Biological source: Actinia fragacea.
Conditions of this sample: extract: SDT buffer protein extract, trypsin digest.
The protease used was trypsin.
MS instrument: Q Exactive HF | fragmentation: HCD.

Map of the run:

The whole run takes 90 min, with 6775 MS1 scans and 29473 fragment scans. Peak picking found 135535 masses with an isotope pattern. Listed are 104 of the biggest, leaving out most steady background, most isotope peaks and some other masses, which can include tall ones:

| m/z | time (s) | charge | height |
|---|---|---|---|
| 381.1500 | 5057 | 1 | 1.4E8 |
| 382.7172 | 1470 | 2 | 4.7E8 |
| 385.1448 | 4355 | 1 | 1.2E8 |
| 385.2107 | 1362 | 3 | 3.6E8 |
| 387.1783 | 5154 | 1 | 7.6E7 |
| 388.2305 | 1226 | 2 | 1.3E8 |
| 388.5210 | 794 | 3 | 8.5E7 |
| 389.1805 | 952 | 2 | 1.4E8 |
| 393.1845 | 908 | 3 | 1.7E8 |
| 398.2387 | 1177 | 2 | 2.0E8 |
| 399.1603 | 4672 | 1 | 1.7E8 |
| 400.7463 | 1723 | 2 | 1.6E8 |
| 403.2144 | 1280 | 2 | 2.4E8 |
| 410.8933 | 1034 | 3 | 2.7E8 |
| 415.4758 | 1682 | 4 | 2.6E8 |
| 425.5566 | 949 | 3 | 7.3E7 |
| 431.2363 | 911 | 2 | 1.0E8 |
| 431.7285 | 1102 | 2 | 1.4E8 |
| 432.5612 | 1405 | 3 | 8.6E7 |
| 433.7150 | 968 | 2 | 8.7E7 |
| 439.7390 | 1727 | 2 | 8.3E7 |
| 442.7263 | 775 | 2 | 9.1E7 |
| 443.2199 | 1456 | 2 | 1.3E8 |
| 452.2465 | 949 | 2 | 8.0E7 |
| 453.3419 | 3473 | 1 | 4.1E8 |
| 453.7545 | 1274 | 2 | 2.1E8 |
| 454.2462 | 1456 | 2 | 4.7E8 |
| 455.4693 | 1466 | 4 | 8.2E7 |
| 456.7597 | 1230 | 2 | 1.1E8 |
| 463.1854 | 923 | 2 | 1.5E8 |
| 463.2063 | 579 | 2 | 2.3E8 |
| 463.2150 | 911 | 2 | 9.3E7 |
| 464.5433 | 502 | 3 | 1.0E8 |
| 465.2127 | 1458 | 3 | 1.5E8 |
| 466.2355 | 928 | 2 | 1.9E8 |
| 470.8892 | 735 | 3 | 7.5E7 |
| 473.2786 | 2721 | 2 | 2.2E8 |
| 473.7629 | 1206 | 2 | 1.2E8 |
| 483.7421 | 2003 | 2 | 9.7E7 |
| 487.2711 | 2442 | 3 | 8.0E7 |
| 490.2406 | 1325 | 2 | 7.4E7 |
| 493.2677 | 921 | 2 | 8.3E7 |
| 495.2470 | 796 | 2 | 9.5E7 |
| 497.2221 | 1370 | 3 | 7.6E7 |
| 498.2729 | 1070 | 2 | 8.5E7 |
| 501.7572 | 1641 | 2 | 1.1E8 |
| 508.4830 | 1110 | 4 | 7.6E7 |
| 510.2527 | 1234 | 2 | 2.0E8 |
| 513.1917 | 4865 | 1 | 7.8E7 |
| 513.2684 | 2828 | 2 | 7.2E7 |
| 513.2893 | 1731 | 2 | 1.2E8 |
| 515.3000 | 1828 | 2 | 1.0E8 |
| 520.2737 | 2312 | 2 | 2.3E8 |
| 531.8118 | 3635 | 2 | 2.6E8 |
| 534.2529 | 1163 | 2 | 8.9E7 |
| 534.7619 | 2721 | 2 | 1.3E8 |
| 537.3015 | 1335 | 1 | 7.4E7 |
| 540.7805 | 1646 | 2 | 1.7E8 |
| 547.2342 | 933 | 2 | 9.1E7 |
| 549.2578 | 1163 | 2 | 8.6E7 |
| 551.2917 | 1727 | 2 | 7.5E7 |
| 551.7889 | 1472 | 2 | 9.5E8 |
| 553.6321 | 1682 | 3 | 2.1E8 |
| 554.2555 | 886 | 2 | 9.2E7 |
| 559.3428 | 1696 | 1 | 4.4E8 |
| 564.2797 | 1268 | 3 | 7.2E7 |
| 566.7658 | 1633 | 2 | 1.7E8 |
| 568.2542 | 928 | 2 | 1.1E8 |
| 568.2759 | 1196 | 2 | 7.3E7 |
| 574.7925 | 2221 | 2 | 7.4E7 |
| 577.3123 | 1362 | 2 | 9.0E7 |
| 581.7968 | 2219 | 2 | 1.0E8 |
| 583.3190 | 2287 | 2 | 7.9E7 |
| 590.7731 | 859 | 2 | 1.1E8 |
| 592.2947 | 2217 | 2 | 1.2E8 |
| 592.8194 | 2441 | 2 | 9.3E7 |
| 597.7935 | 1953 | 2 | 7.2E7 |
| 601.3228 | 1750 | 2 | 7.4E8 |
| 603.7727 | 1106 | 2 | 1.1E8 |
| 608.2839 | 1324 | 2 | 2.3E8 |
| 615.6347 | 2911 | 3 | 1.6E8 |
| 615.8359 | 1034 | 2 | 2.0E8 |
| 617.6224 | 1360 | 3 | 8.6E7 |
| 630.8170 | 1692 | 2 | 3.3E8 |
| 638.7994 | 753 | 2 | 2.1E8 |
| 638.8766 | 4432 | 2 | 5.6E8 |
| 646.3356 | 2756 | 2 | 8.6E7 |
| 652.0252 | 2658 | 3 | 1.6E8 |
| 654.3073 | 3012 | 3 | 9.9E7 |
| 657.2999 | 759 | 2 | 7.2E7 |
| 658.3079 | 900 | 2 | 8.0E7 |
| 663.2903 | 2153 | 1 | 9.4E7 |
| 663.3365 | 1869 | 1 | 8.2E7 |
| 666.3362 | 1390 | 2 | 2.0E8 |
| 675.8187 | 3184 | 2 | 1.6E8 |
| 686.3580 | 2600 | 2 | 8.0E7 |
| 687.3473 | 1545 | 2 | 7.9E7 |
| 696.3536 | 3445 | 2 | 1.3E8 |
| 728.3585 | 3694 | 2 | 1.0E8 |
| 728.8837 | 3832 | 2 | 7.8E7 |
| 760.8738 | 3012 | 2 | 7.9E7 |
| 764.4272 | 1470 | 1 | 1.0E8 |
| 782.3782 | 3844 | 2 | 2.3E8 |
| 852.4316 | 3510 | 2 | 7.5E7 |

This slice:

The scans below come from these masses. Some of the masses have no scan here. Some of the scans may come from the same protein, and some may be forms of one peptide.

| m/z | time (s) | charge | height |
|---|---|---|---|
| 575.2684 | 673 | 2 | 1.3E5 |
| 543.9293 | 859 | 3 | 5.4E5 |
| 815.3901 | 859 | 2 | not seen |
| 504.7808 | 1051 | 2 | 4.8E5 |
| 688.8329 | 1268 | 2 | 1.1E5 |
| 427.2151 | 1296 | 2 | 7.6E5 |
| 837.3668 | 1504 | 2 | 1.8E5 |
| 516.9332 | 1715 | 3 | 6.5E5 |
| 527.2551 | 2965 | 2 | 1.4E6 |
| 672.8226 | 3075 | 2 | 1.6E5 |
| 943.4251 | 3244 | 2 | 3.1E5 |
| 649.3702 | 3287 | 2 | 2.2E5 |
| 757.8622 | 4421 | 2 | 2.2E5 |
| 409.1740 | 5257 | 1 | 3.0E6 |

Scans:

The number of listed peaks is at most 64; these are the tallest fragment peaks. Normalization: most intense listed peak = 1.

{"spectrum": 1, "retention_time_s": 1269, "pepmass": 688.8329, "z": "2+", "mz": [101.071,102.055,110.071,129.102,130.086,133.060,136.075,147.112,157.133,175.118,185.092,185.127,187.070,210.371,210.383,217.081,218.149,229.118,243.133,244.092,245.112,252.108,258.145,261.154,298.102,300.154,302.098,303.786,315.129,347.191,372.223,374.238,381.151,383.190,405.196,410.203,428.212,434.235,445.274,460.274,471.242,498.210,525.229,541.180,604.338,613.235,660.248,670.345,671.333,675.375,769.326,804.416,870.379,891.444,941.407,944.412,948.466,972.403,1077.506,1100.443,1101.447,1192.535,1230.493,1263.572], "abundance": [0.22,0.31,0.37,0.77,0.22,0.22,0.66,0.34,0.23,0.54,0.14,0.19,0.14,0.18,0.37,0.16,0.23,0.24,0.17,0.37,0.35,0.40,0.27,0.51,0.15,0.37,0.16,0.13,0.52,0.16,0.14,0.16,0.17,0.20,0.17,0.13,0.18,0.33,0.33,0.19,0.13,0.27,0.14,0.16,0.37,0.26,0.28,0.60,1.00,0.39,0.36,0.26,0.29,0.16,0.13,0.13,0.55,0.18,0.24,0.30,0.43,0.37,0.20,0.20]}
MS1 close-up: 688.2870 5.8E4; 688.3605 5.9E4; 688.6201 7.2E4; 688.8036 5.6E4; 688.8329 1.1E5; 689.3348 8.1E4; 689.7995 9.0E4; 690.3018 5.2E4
Rank 1: IADEGSEAAVATSR (99%)
Protein: Disco-interacting protein 2-like (LOC116290062, A0A6P8HBB4, Actinia tenebrosa)
Annotation: 102.055 [imm(E)]; 157.133 [a2]; 175.118 [y1]; 185.127 [b2]; 300.154 [b3]; 302.098 [internal DEG]; 434.235 [y4]; 604.338 [y6]; 675.375 [y7]; 804.416 [y8]; 891.444 [y9]; 948.466 [y10]; 1077.506 [y11]; 1192.535 [y12]; 1263.572 [y13]

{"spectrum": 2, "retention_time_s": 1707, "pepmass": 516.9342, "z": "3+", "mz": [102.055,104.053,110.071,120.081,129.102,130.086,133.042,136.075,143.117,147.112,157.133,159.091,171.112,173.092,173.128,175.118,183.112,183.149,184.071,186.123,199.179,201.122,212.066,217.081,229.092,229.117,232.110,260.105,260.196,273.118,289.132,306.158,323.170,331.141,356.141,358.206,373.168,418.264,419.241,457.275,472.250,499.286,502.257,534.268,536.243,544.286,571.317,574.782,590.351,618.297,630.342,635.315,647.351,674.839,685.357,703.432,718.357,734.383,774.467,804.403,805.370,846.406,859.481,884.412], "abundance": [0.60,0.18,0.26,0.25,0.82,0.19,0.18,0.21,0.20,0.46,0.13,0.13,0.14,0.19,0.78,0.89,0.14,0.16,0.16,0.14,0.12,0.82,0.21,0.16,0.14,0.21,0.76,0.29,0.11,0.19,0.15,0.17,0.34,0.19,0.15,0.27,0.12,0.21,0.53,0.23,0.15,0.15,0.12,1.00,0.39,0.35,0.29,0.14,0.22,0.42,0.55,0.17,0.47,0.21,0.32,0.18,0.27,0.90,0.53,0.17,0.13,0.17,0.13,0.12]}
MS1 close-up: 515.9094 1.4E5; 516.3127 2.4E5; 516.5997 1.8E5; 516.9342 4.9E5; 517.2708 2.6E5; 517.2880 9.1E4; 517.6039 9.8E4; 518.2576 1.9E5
Rank 1: ISLSEC[+57.0215]TKPN[+0.9840]GTLK (95%)
Protein: alpha-mannosidase (LOC116306334, A0A6P8J3R6, Actinia tenebrosa)
Annotation: 102.055 [imm(E)]; 129.102 [y1-H2O]; 130.086 [y1-NH3]; 133.042 [imm(C(cam))]; 147.112 [y1]; 173.128 [a2]; 183.112 [b2-H2O]; 201.122 [b2]; 260.196 [y2]; 418.264 [y4]; 574.782 [y10++]; 618.297 [y11++]; 630.342 [y6]; 674.839 [y12++]; 718.357 [y13++]; 859.481 [y8]

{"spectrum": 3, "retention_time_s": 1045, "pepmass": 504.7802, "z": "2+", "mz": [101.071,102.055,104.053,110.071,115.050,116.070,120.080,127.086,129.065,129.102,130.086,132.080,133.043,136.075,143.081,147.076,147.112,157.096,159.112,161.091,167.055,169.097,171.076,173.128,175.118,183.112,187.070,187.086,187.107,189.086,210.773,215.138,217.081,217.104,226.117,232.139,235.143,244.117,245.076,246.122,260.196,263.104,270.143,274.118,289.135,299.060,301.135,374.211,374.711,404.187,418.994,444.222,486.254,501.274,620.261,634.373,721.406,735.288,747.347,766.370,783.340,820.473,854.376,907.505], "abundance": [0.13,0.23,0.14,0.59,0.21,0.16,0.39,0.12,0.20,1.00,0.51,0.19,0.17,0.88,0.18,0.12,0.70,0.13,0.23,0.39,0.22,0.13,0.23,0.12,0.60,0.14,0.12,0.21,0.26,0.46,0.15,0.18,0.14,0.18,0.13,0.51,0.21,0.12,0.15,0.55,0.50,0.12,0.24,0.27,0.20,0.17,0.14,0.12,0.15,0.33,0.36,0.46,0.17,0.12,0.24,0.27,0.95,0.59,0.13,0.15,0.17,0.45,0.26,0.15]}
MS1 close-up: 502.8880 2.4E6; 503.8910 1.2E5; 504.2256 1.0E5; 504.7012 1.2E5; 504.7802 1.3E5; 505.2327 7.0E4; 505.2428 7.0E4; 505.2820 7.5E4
Rank 1: TSVSSSTVIK (99%)
Protein: Disco-interacting protein 2-like (LOC116290062, A0A6P8HBB4, Actinia tenebrosa)
Annotation: 129.102 [y1-H2O]; 130.086 [y1-NH3]; 147.112 [y1]; 161.091 [a2]; 171.076 [b2-H2O]; 189.086 [b2]; 260.196 [y2]; 270.143 [b3-H2O]; 634.373 [y6]; 721.406 [y7]; 820.473 [y8]; 907.505 [y9]

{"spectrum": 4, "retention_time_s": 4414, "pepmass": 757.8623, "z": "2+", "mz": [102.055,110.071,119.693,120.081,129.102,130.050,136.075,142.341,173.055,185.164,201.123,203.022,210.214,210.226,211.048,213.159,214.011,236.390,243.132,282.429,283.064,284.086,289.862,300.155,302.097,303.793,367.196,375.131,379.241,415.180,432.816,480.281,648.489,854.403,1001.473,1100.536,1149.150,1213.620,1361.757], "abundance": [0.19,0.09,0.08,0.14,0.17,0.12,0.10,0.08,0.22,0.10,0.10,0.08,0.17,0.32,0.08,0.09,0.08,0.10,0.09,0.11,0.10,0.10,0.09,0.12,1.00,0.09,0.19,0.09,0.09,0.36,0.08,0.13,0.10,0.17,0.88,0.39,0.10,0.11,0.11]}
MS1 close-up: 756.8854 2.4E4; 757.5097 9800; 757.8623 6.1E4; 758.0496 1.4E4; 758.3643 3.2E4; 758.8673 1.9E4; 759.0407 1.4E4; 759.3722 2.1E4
Rank 1: DGELVFENMLGYK (99%)
Protein: 45 kDa calcium-binding protein (LOC116293899, A0A6P8HX42, Actinia tenebrosa)
Annotation: 102.055 [imm(E)]; 120.081 [imm(F)]; 129.102 [y1-H2O]; 136.075 [imm(Y)]; 173.055 [b2]; 185.164 [internal LV-CO]; 213.159 [internal LV]; 243.132 [internal EL]; 284.086 [b3-H2O]; 300.155 [internal GEL]; 302.097 [b3]; 367.196 [y3]; 375.131 [internal ENM]; 415.180 [b4]; 480.281 [y4]; 854.403 [y7]; 1001.473 [y8]; 1100.536 [y9]; 1213.620 [y10]

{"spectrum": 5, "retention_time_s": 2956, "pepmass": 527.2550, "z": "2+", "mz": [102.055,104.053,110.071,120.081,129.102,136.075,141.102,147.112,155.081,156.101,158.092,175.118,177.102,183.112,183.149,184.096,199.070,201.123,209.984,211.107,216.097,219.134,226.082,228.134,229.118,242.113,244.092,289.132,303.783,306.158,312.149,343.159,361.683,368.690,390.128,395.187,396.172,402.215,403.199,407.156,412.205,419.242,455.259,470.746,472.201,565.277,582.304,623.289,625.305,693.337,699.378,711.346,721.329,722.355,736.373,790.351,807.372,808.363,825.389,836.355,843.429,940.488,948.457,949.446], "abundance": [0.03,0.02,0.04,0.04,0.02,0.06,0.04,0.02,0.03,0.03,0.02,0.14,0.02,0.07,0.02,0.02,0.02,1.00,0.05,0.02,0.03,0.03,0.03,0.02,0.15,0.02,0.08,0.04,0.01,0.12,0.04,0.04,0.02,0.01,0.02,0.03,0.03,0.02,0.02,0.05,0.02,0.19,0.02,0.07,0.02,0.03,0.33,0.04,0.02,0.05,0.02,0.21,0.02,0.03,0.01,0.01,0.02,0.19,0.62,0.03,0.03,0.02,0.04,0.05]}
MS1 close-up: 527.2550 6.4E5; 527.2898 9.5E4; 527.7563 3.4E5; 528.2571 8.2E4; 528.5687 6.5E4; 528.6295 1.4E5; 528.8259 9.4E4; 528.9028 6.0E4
Rank 1: DLNEYLMR (99%)
Protein: Actin-like (LOC116303049, A0A6P8IPH7, Actinia tenebrosa)
Annotation: 102.055 [imm(E)]; 104.053 [imm(M)]; 136.075 [imm(Y)]; 158.092 [y1-NH3]; 175.118 [y1]; 201.123 [a2]; 211.107 [b2-H2O]; 216.097 [internal NE-CO]; 226.082 [internal NE-H2O]; 228.134 [internal LN]; 229.118 [b2]; 244.092 [internal NE]; 289.132 [y2-NH3]; 306.158 [y2]; 343.159 [b3]; 402.215 [y3-NH3]; 407.156 [internal NEY]; 419.242 [y3]; 472.201 [b4]; 565.277 [y4-NH3]; 582.304 [y4]; 693.337 [y5-H2O]; 711.346 [y5]; 807.372 [y6-H2O]; 808.363 [y6-NH3]; 825.389 [y6]

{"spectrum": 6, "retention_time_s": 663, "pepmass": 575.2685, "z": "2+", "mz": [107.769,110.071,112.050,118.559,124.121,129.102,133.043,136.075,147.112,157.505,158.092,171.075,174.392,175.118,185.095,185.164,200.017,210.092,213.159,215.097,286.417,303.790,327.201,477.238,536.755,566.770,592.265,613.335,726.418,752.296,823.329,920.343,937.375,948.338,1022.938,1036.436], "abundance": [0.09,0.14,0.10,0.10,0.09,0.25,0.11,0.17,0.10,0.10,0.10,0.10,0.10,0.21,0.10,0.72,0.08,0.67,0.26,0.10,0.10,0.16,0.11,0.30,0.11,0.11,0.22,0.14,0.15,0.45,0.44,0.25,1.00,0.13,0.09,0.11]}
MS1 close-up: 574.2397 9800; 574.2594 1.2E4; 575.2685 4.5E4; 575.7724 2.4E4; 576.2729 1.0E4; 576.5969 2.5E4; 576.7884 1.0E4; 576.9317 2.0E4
Rank 1: IVNAC[+57.0215]DTSNR (99%)
Protein: alpha-mannosidase (LOC116306334, A0A6P8J3R6, Actinia tenebrosa)
Annotation: 133.043 [imm(C(cam))]; 158.092 [y1-NH3]; 175.118 [y1]; 185.164 [a2]; 213.159 [b2]; 327.201 [b3]; 477.238 [y4]; 592.265 [y5]; 752.296 [y6]; 823.329 [y7]; 920.343 [y8-NH3]; 937.375 [y8]; 1036.436 [y9]

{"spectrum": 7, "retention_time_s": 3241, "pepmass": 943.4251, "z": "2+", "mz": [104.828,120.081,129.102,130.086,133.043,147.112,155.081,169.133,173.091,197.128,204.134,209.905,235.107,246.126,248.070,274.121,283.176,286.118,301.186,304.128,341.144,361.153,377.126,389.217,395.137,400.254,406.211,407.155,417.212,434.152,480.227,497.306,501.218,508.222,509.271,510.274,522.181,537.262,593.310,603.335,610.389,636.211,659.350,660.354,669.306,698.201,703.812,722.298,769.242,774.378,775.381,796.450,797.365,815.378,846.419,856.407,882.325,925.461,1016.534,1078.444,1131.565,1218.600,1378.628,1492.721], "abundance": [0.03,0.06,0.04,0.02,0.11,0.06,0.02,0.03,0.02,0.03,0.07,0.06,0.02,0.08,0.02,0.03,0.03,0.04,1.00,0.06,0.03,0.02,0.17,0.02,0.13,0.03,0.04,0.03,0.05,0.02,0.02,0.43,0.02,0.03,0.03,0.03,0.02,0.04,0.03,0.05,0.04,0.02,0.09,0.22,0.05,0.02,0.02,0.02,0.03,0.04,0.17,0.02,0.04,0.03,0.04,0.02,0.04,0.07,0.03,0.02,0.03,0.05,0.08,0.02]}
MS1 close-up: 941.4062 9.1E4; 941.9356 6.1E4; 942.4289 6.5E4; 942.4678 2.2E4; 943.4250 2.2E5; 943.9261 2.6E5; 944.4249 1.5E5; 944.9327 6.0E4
Rank 1: FSC[+57.0215]IC[+57.0215]SDGYDAIPVPGK (99%)
Protein: Uncharacterized protein LOC116287167 (LOC116287167, A0A6P8GZS5, Actinia tenebrosa)
Annotation: 120.081 [imm(F)]; 129.102 [y1-H2O]; 130.086 [y1-NH3]; 133.043 [imm(C(cam))]; 147.112 [y1]; 155.081 [internal PG]; 169.133 [internal PV-CO]; 197.128 [internal PV]; 204.134 [y2]; 235.107 [b2]; 246.126 [internal C[+57.0215]I-CO]; 248.070 [internal SC[+57.0215]]; 274.121 [internal C[+57.0215]I]; 283.176 [y3-H2O]; 301.186 [y3]; 361.153 [internal SC[+57.0215]I]; 377.126 [b3-H2O]; 395.137 [b3]; 400.254 [y4]; 407.155 [internal GYDA]; 434.152 [internal C[+57.0215]IC[+57.0215]]; 480.227 [a4]; 497.306 [y5]; 508.222 [b4]; 610.389 [y6]; 796.450 [y8]; 1016.534 [y10]; 1131.565 [y11]; 1218.600 [y12]; 1378.628 [y13]

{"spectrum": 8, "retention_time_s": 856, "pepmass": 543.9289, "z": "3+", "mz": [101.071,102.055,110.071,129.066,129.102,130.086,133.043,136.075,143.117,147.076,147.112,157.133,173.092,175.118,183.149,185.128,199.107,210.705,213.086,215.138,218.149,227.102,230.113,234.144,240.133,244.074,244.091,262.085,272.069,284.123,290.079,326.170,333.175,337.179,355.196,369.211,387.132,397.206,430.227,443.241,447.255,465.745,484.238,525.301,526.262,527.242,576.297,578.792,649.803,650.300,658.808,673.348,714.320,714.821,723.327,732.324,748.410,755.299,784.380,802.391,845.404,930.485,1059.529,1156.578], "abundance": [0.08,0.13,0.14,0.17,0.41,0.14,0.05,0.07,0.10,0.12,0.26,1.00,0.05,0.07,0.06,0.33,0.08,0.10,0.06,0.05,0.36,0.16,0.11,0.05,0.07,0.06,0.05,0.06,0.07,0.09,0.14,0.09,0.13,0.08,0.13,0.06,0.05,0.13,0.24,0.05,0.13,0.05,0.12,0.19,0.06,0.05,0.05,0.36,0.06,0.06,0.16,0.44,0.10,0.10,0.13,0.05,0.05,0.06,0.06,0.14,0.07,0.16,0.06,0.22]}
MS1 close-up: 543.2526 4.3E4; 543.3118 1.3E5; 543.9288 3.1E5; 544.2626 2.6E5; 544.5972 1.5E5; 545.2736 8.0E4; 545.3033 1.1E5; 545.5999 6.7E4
Rank 1: AIEC[+57.0215]PEKEPETQAK (99%)
Protein: Switch-associated protein 70-like (LOC116303334, A0A6P8IQN5, Actinia tenebrosa)
Annotation: 101.071 [imm(Q)]; 102.055 [imm(E)]; 129.102 [y1-H2O]; 130.086 [y1-NH3]; 133.043 [imm(C(cam))]; 147.112 [y1]; 157.133 [a2]; 185.128 [b2]; 199.107 [internal PE-CO]; 218.149 [y2]; 227.102 [internal PE]; 230.113 [internal TQ]; 262.085 [internal EC[+57.0215]-CO]; 272.069 [internal EC[+57.0215]-H2O]; 290.079 [internal EC[+57.0215]]; 337.179 [y6++]; 355.196 [internal PEK]; 387.132 [internal EC[+57.0215]P]; 430.227 [y4-NH3]; 447.255 [y4]; 465.745 [y8++]; 484.238 [internal PEKE]; 527.242 [internal PETQA]; 576.297 [y5]; 578.792 [y10++]; 649.803 [y11-H2O++]; 650.300 [y11-NH3++]; 658.808 [y11++]; 673.348 [y6]; 714.320 [y12-H2O++]; 714.821 [y12-NH3++]; 723.327 [y12++]; 784.380 [y7-H2O]; 802.391 [y7]; 930.485 [y8]; 1059.529 [y9]; 1156.578 [y10]

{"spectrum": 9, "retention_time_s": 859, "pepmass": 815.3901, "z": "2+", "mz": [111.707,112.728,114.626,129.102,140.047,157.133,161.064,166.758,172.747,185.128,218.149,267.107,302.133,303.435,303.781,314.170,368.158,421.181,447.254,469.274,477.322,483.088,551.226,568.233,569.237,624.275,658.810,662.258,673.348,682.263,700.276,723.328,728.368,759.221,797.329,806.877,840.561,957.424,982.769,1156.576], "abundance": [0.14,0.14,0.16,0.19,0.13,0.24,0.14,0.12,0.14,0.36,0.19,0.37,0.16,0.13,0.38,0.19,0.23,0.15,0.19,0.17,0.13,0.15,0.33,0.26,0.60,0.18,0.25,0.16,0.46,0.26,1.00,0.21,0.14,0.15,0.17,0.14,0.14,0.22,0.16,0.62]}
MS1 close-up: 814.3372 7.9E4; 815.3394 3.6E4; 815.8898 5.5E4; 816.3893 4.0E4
The same neutral mass as scan 8, at another charge and at about the same time. Shared peaks include that scan's b2, y2, y4, y6, y10, y11++ and y12++.
Rank 1: AIEC[+57.0215]PEKEPETQAK (90%)
Protein: Switch-associated protein 70-like (LOC116303334, A0A6P8IQN5, Actinia tenebrosa)
Annotation: 129.102 [y1-H2O]; 157.133 [a2]; 185.128 [b2]; 218.149 [y2]; 314.170 [b3]; 447.254 [y4]; 658.810 [y11++]; 673.348 [y6]; 723.328 [y12++]; 806.877 [prec-NH3++]; 957.424 [b8]; 1156.576 [y10]

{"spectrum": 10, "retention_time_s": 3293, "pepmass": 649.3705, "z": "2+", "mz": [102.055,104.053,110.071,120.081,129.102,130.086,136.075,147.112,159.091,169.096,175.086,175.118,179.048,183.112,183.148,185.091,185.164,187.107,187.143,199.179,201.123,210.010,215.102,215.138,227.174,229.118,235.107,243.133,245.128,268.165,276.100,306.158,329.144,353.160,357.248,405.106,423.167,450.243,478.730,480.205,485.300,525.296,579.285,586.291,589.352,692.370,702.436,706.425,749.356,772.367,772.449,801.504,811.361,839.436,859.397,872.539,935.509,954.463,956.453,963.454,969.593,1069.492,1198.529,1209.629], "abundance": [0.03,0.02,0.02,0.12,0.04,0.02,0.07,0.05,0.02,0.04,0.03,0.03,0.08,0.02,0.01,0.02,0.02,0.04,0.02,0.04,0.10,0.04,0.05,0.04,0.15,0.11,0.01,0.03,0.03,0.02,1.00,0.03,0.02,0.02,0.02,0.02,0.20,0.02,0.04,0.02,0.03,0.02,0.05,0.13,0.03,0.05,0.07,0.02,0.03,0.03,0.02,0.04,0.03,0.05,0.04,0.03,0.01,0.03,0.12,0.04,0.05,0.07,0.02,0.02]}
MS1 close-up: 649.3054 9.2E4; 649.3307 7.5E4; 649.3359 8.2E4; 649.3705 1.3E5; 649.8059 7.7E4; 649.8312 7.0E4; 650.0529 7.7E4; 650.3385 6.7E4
Rank 1: none found

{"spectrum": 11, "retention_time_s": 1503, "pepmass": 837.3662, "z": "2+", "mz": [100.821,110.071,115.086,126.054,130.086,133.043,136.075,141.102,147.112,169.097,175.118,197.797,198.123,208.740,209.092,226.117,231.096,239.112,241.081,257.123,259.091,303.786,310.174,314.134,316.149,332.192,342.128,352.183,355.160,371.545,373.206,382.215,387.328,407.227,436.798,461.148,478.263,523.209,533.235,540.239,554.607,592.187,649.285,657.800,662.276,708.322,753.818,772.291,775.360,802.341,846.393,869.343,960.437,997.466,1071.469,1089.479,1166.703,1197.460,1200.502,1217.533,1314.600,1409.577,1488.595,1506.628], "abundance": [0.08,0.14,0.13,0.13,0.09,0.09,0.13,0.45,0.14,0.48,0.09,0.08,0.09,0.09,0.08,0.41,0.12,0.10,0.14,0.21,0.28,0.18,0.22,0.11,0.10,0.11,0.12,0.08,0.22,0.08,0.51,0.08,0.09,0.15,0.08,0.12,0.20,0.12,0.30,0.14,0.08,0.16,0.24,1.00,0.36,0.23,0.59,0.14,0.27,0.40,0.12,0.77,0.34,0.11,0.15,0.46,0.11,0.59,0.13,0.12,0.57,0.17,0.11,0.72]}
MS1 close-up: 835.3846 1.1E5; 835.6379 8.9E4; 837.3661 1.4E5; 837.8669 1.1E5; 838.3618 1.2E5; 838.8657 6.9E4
Rank 1: EETPQENAIEC[+57.0215]PEK (99%)
Protein: Switch-associated protein 70-like (LOC116303334, A0A6P8IQN5, Actinia tenebrosa)
Annotation: 130.086 [y1-NH3]; 133.043 [imm(C(cam))]; 147.112 [y1]; 231.096 [a2]; 241.081 [b2-H2O]; 259.091 [b2]; 342.128 [b3-H2O]; 355.160 [internal PQE]; 373.206 [y3]; 533.235 [y4]; 540.239 [internal PQENA]; 649.285 [y11-NH3++]; 657.800 [y11++]; 662.276 [y5]; 708.322 [y12++]; 775.360 [y6]; 846.393 [y7]; 960.437 [y8]; 1071.469 [y9-H2O]; 1089.479 [y9]; 1200.502 [y10-NH3]; 1217.533 [y10]; 1314.600 [y11]

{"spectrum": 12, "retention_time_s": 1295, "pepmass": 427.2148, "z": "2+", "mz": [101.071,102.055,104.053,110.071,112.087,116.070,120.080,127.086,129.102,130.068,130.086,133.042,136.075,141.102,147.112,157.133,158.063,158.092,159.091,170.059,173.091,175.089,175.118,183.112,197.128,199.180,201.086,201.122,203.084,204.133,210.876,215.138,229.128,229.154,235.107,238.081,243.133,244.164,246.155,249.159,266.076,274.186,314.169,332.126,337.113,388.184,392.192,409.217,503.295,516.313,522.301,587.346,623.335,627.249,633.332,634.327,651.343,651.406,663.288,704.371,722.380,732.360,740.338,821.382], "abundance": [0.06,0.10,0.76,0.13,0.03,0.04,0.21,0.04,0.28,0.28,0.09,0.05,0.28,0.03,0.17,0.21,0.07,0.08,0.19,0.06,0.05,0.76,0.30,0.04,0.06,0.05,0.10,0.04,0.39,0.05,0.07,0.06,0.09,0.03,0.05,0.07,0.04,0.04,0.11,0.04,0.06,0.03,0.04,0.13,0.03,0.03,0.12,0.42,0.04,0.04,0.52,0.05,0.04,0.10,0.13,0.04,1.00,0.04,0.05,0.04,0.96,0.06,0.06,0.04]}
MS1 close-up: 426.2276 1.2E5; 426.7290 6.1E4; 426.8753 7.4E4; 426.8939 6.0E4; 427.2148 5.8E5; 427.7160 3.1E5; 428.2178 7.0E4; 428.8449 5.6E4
Rank 1: MAEIYAR (99%)
Protein: cathepsin X (LOC116298646, A0A6P8I3A7, Actinia tenebrosa)
Annotation: 102.055 [imm(E)]; 104.053 [imm(M)]; 112.087 [imm(R-NH3)]; 136.075 [imm(Y)]; 158.092 [y1-NH3]; 173.091 [internal AE-CO]; 175.089 [a2]; 175.118 [y1]; 201.086 [internal AE]; 203.084 [b2]; 215.138 [internal EI-CO]; 229.128 [y2-NH3]; 235.107 [internal YA]; 243.133 [internal EI]; 246.155 [y2]; 314.169 [internal AEI]; 332.126 [b3]; 392.192 [y3-NH3]; 409.217 [y3]; 522.301 [y4]; 633.332 [y5-H2O]; 651.343 [y5]; 704.371 [y6-H2O]; 722.380 [y6]

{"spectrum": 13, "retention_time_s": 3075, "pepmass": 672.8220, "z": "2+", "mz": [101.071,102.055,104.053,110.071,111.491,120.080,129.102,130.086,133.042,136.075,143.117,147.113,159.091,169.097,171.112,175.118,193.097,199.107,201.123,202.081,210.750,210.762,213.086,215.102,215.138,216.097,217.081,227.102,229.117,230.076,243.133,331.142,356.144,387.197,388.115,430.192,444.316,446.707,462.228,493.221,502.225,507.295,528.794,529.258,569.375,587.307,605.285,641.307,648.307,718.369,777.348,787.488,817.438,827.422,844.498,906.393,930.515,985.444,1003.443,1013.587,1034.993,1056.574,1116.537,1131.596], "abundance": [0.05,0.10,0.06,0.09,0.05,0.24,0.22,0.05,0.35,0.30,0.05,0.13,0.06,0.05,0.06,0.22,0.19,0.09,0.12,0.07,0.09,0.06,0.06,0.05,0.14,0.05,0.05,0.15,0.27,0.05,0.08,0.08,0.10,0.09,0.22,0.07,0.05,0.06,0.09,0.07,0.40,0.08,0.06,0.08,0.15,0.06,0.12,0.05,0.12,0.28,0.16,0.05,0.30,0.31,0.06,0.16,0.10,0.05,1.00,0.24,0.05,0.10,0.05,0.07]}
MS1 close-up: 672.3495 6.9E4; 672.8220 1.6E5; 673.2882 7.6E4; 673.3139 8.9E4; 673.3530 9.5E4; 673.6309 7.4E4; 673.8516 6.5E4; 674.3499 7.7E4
Rank 1: IDIPEEWTGER (99%)
Protein: alpha-mannosidase (LOC116306334, A0A6P8J3R6, Actinia tenebrosa)
Annotation: 102.055 [imm(E)]; 159.091 [imm(W)]; 175.118 [y1]; 201.123 [a2]; 229.117 [b2]; 356.144 [internal PEE]; 462.228 [y4]; 493.221 [y8-H2O++]; 502.225 [y8++]; 648.307 [y5]; 777.348 [y6]; 906.393 [y7]; 1003.443 [y8]

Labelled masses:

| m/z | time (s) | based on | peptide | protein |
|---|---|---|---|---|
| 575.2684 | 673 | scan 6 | IVNAC[+57.0215]DTSNR | alpha-mannosidase (A0A6P8J3R6) |
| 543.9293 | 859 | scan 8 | AIEC[+57.0215]PEKEPETQAK | Switch-associated protein 70-like (A0A6P8IQN5) |
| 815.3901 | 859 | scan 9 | AIEC[+57.0215]PEKEPETQAK | Switch-associated protein 70-like (A0A6P8IQN5) |
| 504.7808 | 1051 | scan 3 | TSVSSSTVIK | Disco-interacting protein 2-like (A0A6P8HBB4) |
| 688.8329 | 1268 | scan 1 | IADEGSEAAVATSR | Disco-interacting protein 2-like (A0A6P8HBB4) |
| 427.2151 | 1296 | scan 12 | MAEIYAR | cathepsin X (A0A6P8I3A7) |
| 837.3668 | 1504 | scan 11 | EETPQENAIEC[+57.0215]PEK | Switch-associated protein 70-like (A0A6P8IQN5) |
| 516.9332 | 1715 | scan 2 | ISLSEC[+57.0215]TKPN[+0.9840]GTLK | alpha-mannosidase (A0A6P8J3R6) |
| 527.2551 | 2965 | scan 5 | DLNEYLMR | Actin-like (A0A6P8IPH7) |
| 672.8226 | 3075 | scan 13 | IDIPEEWTGER | alpha-mannosidase (A0A6P8J3R6) |
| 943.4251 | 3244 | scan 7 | FSC[+57.0215]IC[+57.0215]SDGYDAIPVPGK | Uncharacterized protein LOC116287167 (A0A6P8GZS5) |
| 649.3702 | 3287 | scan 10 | no label | - |
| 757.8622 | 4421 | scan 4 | DGELVFENMLGYK | 45 kDa calcium-binding protein (A0A6P8HX42) |
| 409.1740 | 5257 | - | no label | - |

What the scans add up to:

- Scans 1 and 3: 2 peptides of Disco-interacting protein 2-like (LOC116290062, A0A6P8HBB4, Actinia tenebrosa). These scans cover residues 116-125 and 266-279 of its 1586 residues.
- Scans 2, 6 and 13: 3 peptides of alpha-mannosidase (LOC116306334, A0A6P8J3R6, Actinia tenebrosa). These scans cover residues 87-97, 221-230 and 776-789 of its 1062 residues.
- Scans 8, 9 and 11: 2 peptides of Switch-associated protein 70-like (LOC116303334, A0A6P8IQN5, Actinia tenebrosa). These scans cover residues 738-758 of its 848 residues.